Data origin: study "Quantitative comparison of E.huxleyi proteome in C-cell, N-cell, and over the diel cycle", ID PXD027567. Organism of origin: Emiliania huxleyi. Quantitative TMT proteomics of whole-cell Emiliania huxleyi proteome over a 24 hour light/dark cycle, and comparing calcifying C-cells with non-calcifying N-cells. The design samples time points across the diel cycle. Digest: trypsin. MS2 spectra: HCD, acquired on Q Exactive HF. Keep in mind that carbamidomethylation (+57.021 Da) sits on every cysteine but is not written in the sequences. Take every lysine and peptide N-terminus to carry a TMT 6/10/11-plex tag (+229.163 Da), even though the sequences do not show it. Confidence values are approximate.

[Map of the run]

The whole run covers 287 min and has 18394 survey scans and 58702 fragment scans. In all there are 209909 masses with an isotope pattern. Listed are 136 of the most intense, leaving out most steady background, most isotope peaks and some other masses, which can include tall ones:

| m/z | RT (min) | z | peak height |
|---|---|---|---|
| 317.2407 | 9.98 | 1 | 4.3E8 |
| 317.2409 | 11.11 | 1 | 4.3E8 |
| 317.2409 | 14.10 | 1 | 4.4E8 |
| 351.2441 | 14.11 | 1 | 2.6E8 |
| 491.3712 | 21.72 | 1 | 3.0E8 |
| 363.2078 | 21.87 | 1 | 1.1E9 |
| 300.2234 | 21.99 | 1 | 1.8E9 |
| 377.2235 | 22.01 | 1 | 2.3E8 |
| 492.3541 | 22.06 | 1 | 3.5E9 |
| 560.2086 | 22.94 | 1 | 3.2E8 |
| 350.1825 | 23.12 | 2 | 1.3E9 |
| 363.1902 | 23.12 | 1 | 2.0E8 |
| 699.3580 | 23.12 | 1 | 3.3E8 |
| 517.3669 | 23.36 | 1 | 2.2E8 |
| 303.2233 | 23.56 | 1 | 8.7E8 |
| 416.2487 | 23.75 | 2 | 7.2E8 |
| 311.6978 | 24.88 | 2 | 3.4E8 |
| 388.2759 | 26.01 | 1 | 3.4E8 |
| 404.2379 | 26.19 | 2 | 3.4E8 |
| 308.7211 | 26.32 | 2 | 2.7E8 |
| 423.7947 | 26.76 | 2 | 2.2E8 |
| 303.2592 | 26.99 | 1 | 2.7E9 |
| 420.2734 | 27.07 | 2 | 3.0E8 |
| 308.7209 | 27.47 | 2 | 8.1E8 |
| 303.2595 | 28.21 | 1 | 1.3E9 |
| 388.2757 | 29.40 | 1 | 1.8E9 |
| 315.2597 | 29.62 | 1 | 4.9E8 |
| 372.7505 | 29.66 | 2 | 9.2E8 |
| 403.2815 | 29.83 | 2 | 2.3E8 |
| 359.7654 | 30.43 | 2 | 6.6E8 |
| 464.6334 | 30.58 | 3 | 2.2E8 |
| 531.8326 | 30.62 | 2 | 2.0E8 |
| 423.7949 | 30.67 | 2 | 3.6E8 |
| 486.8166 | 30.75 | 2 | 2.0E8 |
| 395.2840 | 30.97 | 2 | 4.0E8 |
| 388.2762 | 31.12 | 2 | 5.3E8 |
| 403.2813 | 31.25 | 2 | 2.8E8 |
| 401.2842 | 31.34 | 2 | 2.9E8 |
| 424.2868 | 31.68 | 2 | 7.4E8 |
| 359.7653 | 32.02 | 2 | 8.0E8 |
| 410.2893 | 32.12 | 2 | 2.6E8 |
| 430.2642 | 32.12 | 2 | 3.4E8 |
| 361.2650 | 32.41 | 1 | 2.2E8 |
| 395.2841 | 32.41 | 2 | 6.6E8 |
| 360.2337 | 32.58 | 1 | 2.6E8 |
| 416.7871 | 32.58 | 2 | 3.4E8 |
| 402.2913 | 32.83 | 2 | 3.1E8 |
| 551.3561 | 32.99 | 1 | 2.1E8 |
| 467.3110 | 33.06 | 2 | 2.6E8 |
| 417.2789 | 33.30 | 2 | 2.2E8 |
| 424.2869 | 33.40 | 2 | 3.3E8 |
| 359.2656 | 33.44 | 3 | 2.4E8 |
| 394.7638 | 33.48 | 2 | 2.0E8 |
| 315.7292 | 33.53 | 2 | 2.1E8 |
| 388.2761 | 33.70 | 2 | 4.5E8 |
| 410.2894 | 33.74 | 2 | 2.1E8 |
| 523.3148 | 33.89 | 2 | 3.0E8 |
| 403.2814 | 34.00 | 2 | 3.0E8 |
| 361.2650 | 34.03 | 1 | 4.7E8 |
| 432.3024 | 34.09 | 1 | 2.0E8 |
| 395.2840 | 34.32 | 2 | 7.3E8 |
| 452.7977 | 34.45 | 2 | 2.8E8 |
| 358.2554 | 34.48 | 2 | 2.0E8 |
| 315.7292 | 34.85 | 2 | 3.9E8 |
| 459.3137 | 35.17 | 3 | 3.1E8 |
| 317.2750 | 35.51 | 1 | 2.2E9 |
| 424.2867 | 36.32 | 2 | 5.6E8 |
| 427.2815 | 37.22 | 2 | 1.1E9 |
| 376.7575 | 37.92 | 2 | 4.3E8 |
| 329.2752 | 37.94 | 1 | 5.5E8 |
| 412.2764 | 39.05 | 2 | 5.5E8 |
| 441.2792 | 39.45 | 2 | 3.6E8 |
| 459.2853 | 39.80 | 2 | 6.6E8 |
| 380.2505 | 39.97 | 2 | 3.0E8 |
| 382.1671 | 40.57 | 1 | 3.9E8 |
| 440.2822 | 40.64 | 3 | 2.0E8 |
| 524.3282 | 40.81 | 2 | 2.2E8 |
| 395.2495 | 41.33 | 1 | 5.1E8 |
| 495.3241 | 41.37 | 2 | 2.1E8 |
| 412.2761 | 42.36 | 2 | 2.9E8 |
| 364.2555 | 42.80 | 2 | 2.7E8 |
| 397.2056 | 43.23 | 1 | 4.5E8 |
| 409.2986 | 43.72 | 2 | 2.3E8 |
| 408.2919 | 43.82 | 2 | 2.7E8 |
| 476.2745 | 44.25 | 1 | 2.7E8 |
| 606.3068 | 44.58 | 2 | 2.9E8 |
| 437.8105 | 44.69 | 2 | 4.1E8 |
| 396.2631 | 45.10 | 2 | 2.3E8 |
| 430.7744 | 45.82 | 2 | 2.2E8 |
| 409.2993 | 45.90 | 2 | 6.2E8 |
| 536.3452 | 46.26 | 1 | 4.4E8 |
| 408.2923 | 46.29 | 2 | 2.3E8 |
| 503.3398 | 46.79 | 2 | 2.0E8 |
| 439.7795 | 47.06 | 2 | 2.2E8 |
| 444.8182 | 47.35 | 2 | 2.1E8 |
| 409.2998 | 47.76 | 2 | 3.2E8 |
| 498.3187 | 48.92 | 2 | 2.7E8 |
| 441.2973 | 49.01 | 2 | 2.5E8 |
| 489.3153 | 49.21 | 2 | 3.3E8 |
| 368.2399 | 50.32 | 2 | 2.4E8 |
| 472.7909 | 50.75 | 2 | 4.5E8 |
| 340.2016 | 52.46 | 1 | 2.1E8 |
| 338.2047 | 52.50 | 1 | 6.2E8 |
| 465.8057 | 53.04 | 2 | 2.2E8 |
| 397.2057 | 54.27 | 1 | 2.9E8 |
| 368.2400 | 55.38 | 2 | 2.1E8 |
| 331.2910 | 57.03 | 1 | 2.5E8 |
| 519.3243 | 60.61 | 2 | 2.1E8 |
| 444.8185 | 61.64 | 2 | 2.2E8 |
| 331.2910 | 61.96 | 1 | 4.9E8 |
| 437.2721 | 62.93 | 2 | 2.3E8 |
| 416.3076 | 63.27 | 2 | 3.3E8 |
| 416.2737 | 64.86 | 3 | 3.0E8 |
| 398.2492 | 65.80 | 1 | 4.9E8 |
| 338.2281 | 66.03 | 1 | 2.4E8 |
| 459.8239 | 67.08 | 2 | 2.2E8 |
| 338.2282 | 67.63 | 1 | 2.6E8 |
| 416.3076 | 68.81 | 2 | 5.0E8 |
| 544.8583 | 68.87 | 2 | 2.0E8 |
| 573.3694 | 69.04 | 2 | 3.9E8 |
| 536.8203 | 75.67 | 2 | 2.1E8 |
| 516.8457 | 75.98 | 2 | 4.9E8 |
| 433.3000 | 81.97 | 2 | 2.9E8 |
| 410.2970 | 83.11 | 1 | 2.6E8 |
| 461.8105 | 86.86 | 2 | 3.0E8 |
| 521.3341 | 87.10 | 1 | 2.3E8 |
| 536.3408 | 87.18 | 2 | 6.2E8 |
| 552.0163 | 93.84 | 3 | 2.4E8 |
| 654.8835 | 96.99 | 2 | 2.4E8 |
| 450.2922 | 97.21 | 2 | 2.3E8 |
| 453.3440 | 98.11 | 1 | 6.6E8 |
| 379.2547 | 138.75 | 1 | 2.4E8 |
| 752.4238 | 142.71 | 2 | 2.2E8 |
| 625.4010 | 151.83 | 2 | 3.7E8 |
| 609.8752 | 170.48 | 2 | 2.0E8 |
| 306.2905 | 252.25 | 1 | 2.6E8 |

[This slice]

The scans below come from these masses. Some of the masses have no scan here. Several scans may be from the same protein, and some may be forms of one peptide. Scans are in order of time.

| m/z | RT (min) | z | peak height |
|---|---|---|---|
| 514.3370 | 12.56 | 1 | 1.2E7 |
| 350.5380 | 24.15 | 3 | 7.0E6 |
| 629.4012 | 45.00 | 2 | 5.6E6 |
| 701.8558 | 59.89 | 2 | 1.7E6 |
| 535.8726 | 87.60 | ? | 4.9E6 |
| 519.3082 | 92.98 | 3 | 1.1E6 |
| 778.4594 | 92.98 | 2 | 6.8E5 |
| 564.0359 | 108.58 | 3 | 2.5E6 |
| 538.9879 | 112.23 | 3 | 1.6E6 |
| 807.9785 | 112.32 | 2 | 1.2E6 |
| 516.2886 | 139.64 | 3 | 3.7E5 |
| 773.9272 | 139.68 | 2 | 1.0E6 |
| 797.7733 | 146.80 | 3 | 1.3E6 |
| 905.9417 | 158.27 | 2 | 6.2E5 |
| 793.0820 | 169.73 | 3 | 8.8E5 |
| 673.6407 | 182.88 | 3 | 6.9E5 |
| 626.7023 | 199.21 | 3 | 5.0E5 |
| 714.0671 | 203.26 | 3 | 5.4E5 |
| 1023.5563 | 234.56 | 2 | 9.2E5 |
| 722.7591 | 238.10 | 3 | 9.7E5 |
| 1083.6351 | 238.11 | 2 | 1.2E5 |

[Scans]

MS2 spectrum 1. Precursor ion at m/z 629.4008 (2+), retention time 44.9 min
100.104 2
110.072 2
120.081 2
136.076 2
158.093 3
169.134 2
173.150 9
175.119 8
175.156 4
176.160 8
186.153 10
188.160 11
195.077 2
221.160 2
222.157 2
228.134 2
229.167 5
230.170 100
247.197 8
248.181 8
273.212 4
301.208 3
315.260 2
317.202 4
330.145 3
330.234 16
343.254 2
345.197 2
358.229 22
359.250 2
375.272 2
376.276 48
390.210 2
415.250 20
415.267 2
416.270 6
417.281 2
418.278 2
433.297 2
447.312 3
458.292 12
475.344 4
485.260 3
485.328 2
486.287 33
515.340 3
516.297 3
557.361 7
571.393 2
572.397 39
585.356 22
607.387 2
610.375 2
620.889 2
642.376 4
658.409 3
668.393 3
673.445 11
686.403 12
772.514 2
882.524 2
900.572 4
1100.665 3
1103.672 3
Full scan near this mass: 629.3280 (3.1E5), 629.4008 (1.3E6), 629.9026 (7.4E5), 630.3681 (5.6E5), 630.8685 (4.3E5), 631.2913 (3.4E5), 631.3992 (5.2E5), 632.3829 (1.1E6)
Ions assigned: 376.276 y1 +K, 475.344 y2 +V, 572.397 y3 +P, 673.445 y4 +T, 772.514 y5 +V, 900.572 y7 +GA, 358.229 b1 +Q, 415.250 b2 +G, 486.287 b3 +A, 585.356 b4 +V, 686.403 b5 +T, 882.524 b7 +PV, 359.250 y1-NH3, 668.393 b5-H2O, 330.234 a1, 458.292 a3, 557.361 a4, 658.409 a5, 620.889 precursor-NH3^2, 228.134 internal GAV, 230.170 tag ion
Rank 1: QGAVTPVK
Match confidence: confident, 99%
Lower-ranked matches: n/a
Protein: Peptidase C1A papain C-terminal domain-containing protein (EMIHUDRAFT_437163, R1DEY5)

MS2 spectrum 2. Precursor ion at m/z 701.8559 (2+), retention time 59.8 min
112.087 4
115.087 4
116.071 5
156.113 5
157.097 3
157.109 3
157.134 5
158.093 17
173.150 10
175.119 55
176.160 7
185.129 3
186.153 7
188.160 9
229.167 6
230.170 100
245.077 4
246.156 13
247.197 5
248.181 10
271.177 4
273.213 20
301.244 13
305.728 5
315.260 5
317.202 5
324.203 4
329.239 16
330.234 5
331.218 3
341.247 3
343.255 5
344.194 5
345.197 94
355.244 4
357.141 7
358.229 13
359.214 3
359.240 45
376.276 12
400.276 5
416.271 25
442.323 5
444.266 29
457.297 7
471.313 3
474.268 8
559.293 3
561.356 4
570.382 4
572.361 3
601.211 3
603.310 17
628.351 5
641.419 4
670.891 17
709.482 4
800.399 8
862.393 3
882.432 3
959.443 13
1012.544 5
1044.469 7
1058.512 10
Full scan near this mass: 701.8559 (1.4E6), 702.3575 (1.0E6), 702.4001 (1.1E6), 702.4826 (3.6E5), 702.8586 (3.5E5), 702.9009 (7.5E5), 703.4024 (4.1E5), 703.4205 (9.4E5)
Ions assigned: 175.119 y1 +R, 359.240 y3 +AL, 474.268 y4 +D, 603.310 y5 +E, 862.393 y8 +SGD, 959.443 y9 +P, 1058.512 y10 +V, 345.197 b1 +D, 444.266 b2 +V, 628.351 b4 +PS, 800.399 b6 +GD, 1044.469 b8 +ED, 157.109 y1-H2O, 158.093 y1-NH3, 271.177 y2-NH3, 317.202 a1, 416.271 a2, 157.134 internal AL-CO, 185.129 internal AL, 245.077 internal DE, 357.141 internal PSGD, 601.211 internal PSGDED, 112.087 imm(R-NH3), 230.170 tag ion
Rank 1: DVPSGDEDALR
Match confidence: confident, 99%
Lower-ranked matches: n/a
Protein: Peptidase C1A papain C-terminal domain-containing protein (EMIHUDRAFT_437163, R1DEY5)

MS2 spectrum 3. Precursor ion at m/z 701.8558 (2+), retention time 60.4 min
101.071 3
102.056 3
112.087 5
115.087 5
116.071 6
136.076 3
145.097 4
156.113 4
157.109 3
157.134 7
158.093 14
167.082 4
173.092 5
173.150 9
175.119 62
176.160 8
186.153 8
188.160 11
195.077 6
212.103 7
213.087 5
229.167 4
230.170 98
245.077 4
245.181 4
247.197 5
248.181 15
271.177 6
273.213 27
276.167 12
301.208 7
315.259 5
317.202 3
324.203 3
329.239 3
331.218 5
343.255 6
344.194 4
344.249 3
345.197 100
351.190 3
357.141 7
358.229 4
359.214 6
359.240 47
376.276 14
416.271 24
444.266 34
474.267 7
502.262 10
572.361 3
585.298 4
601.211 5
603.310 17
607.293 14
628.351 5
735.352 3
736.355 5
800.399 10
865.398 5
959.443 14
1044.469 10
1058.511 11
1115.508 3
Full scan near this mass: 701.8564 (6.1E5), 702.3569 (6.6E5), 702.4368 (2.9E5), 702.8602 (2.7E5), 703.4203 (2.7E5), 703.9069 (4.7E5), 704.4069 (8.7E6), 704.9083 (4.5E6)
The same precursor as scan 2. Shared peaks include that scan's b6, b8, y1, y3, y4, y5, y9 and y10.
Ions assigned: 175.119 y1 +R, 359.240 y3 +AL, 474.267 y4 +D, 603.310 y5 +E, 959.443 y9, 1058.511 y10 +V, 345.197 b1 +D, 444.266 b2 +V, 628.351 b4 +PS, 800.399 b6 +GD, 1044.469 b8 +ED, 1115.508 b9 +A, 157.109 y1-H2O, 158.093 y1-NH3, 271.177 y2-NH3, 585.298 y5-H2O, 317.202 a1, 416.271 a2, 245.077 internal DE, 357.141 internal PSGD, 601.211 internal PSGDED, 102.056 imm(E), 112.087 imm(R-NH3), 230.170 tag ion
Rank 1: DVPSGDEDALR
Match confidence: confident, 99%
Lower-ranked matches: n/a
Protein: Peptidase C1A papain C-terminal domain-containing protein (EMIHUDRAFT_437163, R1DEY5)

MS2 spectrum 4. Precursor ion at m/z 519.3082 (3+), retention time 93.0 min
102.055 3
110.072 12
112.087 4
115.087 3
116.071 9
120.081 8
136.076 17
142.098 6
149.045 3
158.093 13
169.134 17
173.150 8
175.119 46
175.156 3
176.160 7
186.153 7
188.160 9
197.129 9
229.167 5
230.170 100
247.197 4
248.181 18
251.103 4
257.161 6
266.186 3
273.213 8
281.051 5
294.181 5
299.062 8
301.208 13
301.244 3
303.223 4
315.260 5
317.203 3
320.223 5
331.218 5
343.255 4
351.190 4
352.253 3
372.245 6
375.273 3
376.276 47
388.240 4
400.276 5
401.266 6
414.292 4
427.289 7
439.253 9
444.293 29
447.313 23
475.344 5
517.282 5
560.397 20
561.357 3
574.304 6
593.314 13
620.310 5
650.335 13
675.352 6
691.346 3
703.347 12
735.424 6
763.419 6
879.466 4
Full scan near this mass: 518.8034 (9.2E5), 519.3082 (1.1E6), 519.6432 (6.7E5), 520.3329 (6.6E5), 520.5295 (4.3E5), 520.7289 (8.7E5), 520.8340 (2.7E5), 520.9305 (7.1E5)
Ions assigned: 376.276 y1 +K, 447.313 y2 +A, 560.397 y3 +L, 427.289 y6^2 +PPV, 301.208 b1 +A, 388.240 b2 +S, 517.282 b3 +E, 574.304 b4 +G, 703.347 b5 +E, 273.213 a1, 675.352 a5, 294.181 internal PPV, 102.055 imm(E), 230.170 tag ion
Rank 1: ASEGEPPVLAK
Match confidence: confident, 99%
Lower-ranked matches: n/a
Protein: Uncharacterized protein (EMIHUDRAFT_467072, R1FDY7)

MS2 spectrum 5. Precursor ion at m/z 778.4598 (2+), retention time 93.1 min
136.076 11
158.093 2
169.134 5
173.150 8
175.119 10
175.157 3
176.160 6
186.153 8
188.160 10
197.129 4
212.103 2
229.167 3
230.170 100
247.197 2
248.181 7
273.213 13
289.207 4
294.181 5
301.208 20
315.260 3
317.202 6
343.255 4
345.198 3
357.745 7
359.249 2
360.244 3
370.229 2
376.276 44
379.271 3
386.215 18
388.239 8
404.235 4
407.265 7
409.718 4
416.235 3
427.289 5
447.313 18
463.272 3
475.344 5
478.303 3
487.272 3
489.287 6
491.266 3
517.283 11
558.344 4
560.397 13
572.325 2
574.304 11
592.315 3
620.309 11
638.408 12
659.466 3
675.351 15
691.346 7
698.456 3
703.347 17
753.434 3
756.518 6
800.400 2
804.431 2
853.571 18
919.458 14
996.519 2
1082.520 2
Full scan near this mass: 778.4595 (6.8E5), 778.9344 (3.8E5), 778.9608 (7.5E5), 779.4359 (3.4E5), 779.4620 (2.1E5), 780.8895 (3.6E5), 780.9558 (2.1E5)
The same neutral mass as scan 4, in a different charge state and at about the same time. Shared peaks include scan 4's b2, b3, b4, b5, y1, y2, y3 and y6^2.
Ions assigned: 376.276 y1 +K, 447.313 y2 +A, 560.397 y3 +L, 659.466 y4 +V, 756.518 y5 +P, 853.571 y6 +P, 427.289 y6^2, 301.208 b1 +A, 388.239 b2 +S, 517.283 b3 +E, 574.304 b4 +G, 703.347 b5 +E, 800.400 b6 +P, 996.519 b8 +PV, 359.249 y1-NH3, 370.229 b2-H2O, 273.213 a1, 360.244 a2, 489.287 a3, 675.351 a5, 294.181 internal PPV, 407.265 internal PPVL, 478.303 internal PPVLA, 230.170 tag ion
Rank 1: ASEGEPPVLAK
Match confidence: confident, 99%
Lower-ranked matches: n/a
Protein: Uncharacterized protein (EMIHUDRAFT_467072, R1FDY7)

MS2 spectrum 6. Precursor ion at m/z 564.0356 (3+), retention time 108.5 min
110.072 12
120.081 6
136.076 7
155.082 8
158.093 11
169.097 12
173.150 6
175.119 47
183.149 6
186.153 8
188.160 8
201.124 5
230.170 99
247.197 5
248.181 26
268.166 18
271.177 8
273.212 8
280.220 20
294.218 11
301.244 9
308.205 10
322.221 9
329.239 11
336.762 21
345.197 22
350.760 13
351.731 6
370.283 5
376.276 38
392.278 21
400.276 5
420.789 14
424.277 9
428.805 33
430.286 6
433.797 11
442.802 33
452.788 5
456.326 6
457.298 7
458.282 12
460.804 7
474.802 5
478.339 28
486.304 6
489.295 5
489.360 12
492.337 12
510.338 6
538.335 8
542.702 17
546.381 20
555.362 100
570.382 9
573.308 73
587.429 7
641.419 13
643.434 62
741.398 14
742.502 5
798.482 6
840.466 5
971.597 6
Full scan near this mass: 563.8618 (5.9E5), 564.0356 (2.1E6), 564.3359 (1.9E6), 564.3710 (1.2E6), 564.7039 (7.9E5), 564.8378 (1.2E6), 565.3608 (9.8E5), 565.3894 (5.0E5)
Ions assigned: 376.276 y1 +K, 489.360 y2 +L, 546.381 y3 +G, 643.434 y4 +P, 322.221 y4^2, 742.502 y5 +V, 587.429 b1 +K, 294.218 b1^2, 350.760 b2^2 +L, 424.277 b3^2 +M(+15.99), 474.802 b4^2 +T, 542.702 precursor-CH4SO^3, 230.170 tag ion
Rank 1: KLM(+15.99)TVPGLK
Match confidence: confident, 99%
Lower-ranked matches: n/a
Protein: Sugar phosphate transporter domain-containing protein (EHUX00137_LOCUS24780, A0A6U9D3P8)

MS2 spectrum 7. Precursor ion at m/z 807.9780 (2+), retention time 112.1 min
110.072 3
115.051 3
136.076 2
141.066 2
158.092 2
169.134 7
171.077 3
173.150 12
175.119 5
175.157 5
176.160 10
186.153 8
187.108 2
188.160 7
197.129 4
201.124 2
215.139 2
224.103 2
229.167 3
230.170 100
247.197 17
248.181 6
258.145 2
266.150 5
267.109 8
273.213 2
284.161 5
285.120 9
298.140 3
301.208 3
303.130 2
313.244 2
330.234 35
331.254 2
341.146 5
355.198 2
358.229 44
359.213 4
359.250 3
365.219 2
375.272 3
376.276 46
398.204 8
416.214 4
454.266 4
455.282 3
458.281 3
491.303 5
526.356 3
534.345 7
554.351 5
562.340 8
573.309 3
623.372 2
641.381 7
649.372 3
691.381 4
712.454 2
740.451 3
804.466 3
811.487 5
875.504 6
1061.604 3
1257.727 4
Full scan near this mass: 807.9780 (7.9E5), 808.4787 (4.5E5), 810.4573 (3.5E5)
Ions assigned: 376.276 y1 +K, 491.303 y2 +D, 562.340 y3 +A, 691.381 y4 +E, 804.466 y5 +I, 875.504 y6 +A, 1061.604 y8 +SV, 1257.727 y10 +PV, 358.229 b1 +Q, 455.282 b2 +P, 554.351 b3 +V, 641.381 b4 +S, 740.451 b5 +V, 811.487 b6 +A, 359.250 y1-NH3, 623.372 b4-H2O, 330.234 a1, 526.356 a3, 712.454 a5, 258.145 internal SVA, 266.150 internal PVS-H2O, 284.161 internal PVS, 454.266 internal PVSVA, 230.170 tag ion
Rank 1: QPVSVAIEADK
Match confidence: confident, 99%
Lower-ranked matches: n/a
Protein: Peptidase C1A papain C-terminal domain-containing protein (EMIHUDRAFT_437163, R1DEY5)

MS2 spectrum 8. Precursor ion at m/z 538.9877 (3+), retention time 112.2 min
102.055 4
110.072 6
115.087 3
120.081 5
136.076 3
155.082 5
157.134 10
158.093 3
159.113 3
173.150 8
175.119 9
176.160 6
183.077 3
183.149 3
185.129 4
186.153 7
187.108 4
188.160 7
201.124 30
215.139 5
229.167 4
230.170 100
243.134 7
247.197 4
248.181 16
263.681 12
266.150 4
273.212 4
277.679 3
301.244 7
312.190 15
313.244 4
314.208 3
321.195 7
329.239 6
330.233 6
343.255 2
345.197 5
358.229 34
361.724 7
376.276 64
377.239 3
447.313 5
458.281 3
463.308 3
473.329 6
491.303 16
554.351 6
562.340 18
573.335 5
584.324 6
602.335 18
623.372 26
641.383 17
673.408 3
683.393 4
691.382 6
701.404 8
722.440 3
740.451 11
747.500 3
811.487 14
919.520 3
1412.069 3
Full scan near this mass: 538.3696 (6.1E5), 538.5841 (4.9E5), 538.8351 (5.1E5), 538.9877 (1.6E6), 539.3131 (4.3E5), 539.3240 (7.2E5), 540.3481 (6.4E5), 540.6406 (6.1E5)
The same neutral mass as scan 7, at another charge and at about the same time. The peaks in common include scan 7's b3, b4, b5, b6, y1, y2, y3 and y4.
Ions assigned: 376.276 y1 +K, 491.303 y2 +D, 562.340 y3 +A, 691.382 y4 +E, 358.229 b1 +Q, 554.351 b3 +PV, 641.383 b4 +S, 740.451 b5 +V, 811.487 b6 +A, 623.372 b4-H2O, 722.440 b5-H2O, 330.233 a1, 102.055 imm(E), 230.170 tag ion
Rank 1: QPVSVAIEADK
Match confidence: confident, 99%
Lower-ranked matches: n/a
Protein: Peptidase C1A papain C-terminal domain-containing protein (EMIHUDRAFT_437163, R1DEY5)

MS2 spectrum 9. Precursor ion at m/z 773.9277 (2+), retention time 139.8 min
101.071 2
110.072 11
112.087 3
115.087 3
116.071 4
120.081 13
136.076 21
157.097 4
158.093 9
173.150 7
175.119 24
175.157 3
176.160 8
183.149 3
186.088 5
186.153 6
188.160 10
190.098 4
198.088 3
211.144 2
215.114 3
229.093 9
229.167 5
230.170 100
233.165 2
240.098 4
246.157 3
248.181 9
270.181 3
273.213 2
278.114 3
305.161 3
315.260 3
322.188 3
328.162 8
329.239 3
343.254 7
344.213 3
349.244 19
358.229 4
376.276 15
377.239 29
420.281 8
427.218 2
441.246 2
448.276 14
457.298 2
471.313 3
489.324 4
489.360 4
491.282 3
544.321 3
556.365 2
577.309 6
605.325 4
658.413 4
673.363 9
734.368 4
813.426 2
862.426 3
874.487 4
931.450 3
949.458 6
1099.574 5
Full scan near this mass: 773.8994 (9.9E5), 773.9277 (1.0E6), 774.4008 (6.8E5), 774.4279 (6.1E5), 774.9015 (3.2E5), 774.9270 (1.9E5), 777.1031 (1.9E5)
Ions assigned: 175.119 y1 +R, 544.321 y5, 673.363 y6 +E, 1099.574 y10, 377.239 b1 +F, 448.276 b2 +A, 658.413 b4 +PL, 874.487 b6 +TD, 158.093 y1-NH3, 215.114 y2-NH3, 349.244 a1, 420.281 a2, 427.218 internal PLTD, 101.071 imm(Q), 112.087 imm(R-NH3), 120.081 imm(F), 230.170 tag ion
Rank 1: FAPLTDEQAIGR
Match confidence: confident, 99%
Lower-ranked matches: n/a
Protein: Putative replication factor C subunit 5 (RFC5, R1BGJ3)

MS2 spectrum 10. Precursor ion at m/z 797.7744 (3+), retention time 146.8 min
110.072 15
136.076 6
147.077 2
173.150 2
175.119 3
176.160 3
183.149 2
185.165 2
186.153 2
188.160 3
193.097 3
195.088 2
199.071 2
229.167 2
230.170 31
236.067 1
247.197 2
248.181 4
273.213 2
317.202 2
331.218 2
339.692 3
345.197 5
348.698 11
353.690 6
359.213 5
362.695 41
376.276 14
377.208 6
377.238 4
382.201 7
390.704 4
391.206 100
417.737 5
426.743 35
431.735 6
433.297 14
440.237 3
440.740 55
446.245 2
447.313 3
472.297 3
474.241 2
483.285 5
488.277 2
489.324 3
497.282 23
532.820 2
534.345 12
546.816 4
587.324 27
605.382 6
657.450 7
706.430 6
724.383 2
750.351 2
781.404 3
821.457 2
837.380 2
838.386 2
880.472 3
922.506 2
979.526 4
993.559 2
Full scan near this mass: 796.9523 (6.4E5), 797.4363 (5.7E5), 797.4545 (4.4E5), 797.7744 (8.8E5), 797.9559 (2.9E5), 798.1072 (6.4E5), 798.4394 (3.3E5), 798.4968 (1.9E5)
Ions assigned: 376.276 y1 +K, 433.297 y2 +G, 534.345 y3 +T, 605.382 y4 +A, 706.430 y5 +T, 821.457 y6 +D, 922.506 y7 +T, 979.526 y8 +G, 359.213 b1 +E, 472.297 b2 +L, 587.324 b3 +D, 724.383 b4 +H, 362.695 b4^2, 781.404 b5 +G, 391.206 b5^2, 880.472 b6 +V, 440.740 b6^2, 993.559 b7 +L, 497.282 b7^2, 546.816 b8^2 +V, 353.690 b4-H2O^2, 382.201 b5-H2O^2, 431.735 b6-H2O^2, 488.277 b7-H2O^2, 331.218 a1, 195.088 internal HG, 110.072 imm(H), 136.076 imm(Y), 230.170 tag ion
Rank 1: ELDHGVLVVGYGTDTATGK picked at isotope +1
Match confidence: confident, 99%
Lower-ranked matches: n/a
Protein: Peptidase C1A papain C-terminal domain-containing protein (EMIHUDRAFT_437163, R1DEY5)

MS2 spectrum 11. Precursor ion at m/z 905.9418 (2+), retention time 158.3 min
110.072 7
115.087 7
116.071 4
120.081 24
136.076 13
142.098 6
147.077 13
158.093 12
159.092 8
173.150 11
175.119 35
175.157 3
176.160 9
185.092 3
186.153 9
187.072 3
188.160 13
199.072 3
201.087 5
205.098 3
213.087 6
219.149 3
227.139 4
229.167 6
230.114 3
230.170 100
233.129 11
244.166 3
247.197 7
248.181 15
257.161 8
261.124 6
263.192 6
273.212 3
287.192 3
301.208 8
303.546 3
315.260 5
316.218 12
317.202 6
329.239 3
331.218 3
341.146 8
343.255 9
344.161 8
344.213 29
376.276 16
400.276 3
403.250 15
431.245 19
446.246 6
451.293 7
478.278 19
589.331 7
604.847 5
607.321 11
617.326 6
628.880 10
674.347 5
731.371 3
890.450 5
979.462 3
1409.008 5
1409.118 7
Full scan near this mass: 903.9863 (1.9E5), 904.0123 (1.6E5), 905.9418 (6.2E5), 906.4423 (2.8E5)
Ions assigned: 175.119 y1 +R, 478.278 y4 +GFV, 607.321 y5 +E, 979.462 y8 +WGE, 344.213 b1 +N, 431.245 b2 +S, 617.326 b3 +W, 674.347 b4 +G, 731.371 b5 +G, 158.093 y1-NH3, 257.161 y2-NH3, 316.218 a1, 403.250 a2, 589.331 a3, 120.081 imm(F), 159.092 imm(W), 230.170 tag ion
Rank 1: NSWGGTWGEEGFVR
Match confidence: confident, 99%
Lower-ranked matches: n/a
Protein: Peptidase C1A papain C-terminal domain-containing protein (EMIHUDRAFT_437163, R1DEY5)

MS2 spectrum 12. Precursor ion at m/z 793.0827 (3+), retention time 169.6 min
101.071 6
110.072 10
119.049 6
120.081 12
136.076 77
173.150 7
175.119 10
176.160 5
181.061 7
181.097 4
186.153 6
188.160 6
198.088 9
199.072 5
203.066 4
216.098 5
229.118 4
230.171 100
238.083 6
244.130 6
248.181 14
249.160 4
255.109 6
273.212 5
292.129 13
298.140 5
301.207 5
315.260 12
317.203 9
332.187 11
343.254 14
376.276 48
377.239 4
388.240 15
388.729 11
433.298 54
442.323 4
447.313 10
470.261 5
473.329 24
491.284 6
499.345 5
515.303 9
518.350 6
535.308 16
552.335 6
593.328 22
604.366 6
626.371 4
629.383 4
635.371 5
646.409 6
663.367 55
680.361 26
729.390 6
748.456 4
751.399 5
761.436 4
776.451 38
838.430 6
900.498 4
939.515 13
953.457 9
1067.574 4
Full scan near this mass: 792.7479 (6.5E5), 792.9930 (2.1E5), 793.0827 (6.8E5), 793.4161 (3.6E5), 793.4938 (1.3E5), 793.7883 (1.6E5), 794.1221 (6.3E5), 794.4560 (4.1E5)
Ions assigned: 376.276 y1 +K, 433.298 y2 +G, 593.328 y3 +C, 680.361 y4 +S, 751.399 y5 +A, 838.430 y6 +S, 953.457 y7 +D, 317.203 b1 +S, 388.240 b2 +A, 535.308 b3 +F, 663.367 b4 +Q, 776.451 b5 +L, 939.515 b6 +Y, 1067.574 b7 +Q, 635.371 a4, 748.456 a5, 198.088 internal QS-H2O, 203.066 internal DS, 216.098 internal QS, 229.118 internal ID, 244.130 internal SGV, 292.129 internal YQ, 101.071 imm(Q), 120.081 imm(F), 136.076 imm(Y), 230.171 tag ion
Rank 1: SAFQLYQSGVIDSASCGK picked at isotope +1
Match confidence: confident, 99%
Lower-ranked matches: n/a
Protein: Peptidase C1A papain C-terminal domain-containing protein (EMIHUDRAFT_437163, R1DEY5)

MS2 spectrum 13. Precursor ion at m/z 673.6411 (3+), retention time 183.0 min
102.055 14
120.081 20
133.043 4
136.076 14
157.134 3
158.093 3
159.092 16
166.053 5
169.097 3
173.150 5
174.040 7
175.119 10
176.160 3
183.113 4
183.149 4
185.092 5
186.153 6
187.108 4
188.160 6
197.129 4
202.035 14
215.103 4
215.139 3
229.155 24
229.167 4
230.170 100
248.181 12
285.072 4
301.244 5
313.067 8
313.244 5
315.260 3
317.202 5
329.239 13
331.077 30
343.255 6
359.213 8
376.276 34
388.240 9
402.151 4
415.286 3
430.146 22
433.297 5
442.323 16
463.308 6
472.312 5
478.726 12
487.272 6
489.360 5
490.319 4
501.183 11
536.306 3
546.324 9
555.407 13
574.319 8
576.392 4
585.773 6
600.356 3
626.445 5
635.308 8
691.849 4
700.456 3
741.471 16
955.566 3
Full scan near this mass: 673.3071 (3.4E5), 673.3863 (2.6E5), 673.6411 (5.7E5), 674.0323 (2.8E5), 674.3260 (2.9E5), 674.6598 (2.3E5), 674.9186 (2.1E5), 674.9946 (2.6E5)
Ions assigned: no ion series assigned
Rank 1: no reliable match

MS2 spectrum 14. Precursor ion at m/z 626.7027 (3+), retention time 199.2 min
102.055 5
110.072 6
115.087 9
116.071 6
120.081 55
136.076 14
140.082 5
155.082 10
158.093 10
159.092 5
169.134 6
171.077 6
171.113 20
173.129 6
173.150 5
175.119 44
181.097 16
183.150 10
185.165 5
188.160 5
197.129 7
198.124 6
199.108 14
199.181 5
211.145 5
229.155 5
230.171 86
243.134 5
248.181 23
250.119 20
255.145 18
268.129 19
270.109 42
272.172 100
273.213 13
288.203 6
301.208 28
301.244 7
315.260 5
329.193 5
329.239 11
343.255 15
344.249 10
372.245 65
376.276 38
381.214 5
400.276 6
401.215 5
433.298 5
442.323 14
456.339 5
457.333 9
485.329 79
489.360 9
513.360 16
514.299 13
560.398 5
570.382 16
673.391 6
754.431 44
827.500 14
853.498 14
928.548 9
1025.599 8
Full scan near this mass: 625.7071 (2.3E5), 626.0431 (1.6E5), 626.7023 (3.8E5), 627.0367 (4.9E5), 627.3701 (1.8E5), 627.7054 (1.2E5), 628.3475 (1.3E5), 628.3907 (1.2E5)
Ions assigned: 175.119 y1 +R, 272.172 y2 +P, 401.215 y3 +E, 514.299 y4 +L, 827.500 y7 +SLL, 928.548 y8 +T, 1025.599 y9 +P, 301.208 b1 +A, 372.245 b2 +A, 485.329 b3 +L, 754.431 b6 +PGD, 853.498 b7 +V, 158.093 y1-NH3, 255.145 y2-NH3, 273.213 a1, 344.249 a2, 457.333 a3, 155.082 internal PG, 169.134 internal VP-CO, 171.113 internal PT-CO, 181.097 internal PT-H2O, 183.150 internal LP-CO, 197.129 internal VP, 199.108 internal PT, 211.145 internal LP, 243.134 internal LE, 270.109 internal PGD, 102.055 imm(E), 230.171 tag ion
Rank 1: AALPGDVPTSLLLEPR
Match confidence: confident, 99%
Lower-ranked matches: n/a
Protein: EGF-like domain-containing protein (EHUX00137_LOCUS25600, A0A7S3WK65)

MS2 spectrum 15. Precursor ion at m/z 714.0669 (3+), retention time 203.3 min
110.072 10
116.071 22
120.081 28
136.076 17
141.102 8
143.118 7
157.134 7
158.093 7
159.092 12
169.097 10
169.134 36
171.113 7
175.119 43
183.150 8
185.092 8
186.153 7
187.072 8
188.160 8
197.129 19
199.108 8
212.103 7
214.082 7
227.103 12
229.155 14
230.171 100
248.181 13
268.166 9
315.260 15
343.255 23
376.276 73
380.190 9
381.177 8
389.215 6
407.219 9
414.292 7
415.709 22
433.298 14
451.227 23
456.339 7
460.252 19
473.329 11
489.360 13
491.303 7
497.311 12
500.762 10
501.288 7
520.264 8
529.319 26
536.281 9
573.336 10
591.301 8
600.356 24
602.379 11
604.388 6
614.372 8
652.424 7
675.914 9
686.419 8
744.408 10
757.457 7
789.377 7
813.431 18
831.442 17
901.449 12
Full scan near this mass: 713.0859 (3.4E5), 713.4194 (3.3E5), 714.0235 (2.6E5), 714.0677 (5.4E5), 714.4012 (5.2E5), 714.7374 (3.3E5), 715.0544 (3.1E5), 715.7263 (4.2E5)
Ions assigned: 175.119 y1 +R, 389.215 y3 +VD, 460.252 y4 +A, 573.336 y5 +L, 686.419 y6 +L, 757.457 y7 +A, 343.255 b1 +L, 414.292 b2 +A, 529.319 b3 +D, 600.356 b4 +A, 744.408 b6 +SG, 831.442 b7 +S, 158.093 y1-NH3, 813.431 b7-H2O, 315.260 a1, 268.166 internal PVA, 230.171 tag ion
Rank 1: LADASGSPVAGEVALLAVDR
Match confidence: confident, 99%
Lower-ranked matches: n/a
Protein: EGF-like domain-containing protein (EHUX00137_LOCUS25600, A0A7S3WK65)

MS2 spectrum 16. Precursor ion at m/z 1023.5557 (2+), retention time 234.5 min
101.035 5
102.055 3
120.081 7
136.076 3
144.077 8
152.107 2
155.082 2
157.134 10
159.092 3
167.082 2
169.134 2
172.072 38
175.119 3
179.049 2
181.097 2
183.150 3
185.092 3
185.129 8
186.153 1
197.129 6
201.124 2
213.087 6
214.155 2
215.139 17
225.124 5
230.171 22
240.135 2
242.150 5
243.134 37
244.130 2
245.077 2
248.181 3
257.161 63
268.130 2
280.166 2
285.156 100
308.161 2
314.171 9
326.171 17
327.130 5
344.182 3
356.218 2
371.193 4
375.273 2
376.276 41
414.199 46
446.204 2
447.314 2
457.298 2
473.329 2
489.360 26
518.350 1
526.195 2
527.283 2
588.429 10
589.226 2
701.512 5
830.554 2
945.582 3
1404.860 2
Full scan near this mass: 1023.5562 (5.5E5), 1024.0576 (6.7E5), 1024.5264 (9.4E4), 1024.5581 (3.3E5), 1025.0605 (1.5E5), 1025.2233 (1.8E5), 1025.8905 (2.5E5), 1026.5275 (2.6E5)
Ions assigned: no ion series assigned
Rank 1: not identified

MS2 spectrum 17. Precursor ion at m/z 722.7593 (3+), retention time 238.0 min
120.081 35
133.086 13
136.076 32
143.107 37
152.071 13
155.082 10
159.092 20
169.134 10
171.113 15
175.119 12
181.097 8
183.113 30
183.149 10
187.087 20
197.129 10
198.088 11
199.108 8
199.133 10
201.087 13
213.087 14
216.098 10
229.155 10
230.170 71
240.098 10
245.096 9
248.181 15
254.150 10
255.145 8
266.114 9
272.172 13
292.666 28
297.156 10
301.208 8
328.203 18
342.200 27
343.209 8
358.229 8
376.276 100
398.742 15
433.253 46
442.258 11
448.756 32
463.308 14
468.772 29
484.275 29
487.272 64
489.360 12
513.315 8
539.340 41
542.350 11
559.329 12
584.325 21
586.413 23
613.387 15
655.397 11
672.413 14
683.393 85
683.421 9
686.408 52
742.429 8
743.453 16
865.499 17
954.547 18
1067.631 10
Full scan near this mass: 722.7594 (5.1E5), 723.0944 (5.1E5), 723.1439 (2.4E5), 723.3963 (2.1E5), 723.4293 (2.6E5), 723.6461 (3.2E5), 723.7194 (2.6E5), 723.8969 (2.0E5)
Ions assigned: 376.276 y1 +K, 539.340 y2 +Y, 686.408 y3 +F, 301.208 b1 +A, 358.229 b2 +G, 487.272 b3 +E, 584.325 b4 +P, 683.393 b5 +V, 954.547 b8 +LSA, 1067.631 b9 +L, 865.499 b7-H2O, 655.397 a5, 120.081 imm(F), 136.076 imm(Y), 230.170 tag ion
Rank 1: AGEPVLSALVNTVFYK
Match confidence: confident, 99%
Lower-ranked matches: n/a
Protein: Sugar phosphate transporter domain-containing protein (EHUX00137_LOCUS24780, A0A6U9D3P8)

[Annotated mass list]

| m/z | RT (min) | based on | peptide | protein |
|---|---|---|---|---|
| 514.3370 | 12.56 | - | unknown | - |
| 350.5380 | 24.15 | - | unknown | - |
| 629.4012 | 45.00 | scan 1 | QGAVTPVK | Peptidase C1A papain C-terminal domain-containing protein (R1DEY5) |
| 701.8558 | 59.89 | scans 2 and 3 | DVPSGDEDALR | Peptidase C1A papain C-terminal domain-containing protein (R1DEY5) |
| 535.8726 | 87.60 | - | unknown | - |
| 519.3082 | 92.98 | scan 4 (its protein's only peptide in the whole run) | ASEGEPPVLAK | Uncharacterized protein (R1FDY7) (rests on one peptide) |
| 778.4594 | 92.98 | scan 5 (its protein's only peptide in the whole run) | ASEGEPPVLAK | Uncharacterized protein (R1FDY7) (rests on one peptide) |
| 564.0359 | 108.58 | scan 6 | KLM(+15.99)TVPGLK | Sugar phosphate transporter domain-containing protein (A0A6U9D3P8) |
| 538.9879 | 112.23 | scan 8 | QPVSVAIEADK | Peptidase C1A papain C-terminal domain-containing protein (R1DEY5) |
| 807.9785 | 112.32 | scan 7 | QPVSVAIEADK | Peptidase C1A papain C-terminal domain-containing protein (R1DEY5) |
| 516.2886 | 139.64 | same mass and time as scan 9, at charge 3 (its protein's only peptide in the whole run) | FAPLTDEQAIGR | RFC5 (rests on one peptide) |
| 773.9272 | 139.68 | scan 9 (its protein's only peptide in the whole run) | FAPLTDEQAIGR | RFC5 (rests on one peptide) |
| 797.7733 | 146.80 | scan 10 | ELDHGVLVVGYGTDTATGK picked at isotope +1 | Peptidase C1A papain C-terminal domain-containing protein (R1DEY5) |
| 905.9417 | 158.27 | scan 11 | NSWGGTWGEEGFVR | Peptidase C1A papain C-terminal domain-containing protein (R1DEY5) |
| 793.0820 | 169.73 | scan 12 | SAFQLYQSGVIDSASCGK picked at isotope +1 | Peptidase C1A papain C-terminal domain-containing protein (R1DEY5) |
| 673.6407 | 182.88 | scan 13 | unknown | - |
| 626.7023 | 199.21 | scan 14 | AALPGDVPTSLLLEPR | EGF-like domain-containing protein (A0A7S3WK65) |
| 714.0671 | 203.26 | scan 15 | LADASGSPVAGEVALLAVDR | EGF-like domain-containing protein (A0A7S3WK65) |
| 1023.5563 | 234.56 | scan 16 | unknown | - |
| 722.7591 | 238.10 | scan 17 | AGEPVLSALVNTVFYK | Sugar phosphate transporter domain-containing protein (A0A6U9D3P8) |
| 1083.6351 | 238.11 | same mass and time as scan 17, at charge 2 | AGEPVLSALVNTVFYK | Sugar phosphate transporter domain-containing protein (A0A6U9D3P8) |

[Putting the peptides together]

- Scans 1, 2, 3, 7, 8, 10, 11 and 12: 6 peptides of Peptidase C1A papain C-terminal domain-containing protein (EMIHUDRAFT_437163, R1DEY5). These scans cover residues 116-123, 223-233, 239-286 and 293-306 of its 452 residues.
- Scans 6 and 17: 2 peptides of Sugar phosphate transporter domain-containing protein (EHUX00137_LOCUS24780, A0A6U9D3P8). These scans cover residues 179-194 and 253-261 of its 393 residues.
- Scans 14 and 15: 2 peptides of EGF-like domain-containing protein (EHUX00137_LOCUS25600, A0A7S3WK65). These scans cover residues 182-197 and 240-259 of its 1401 residues.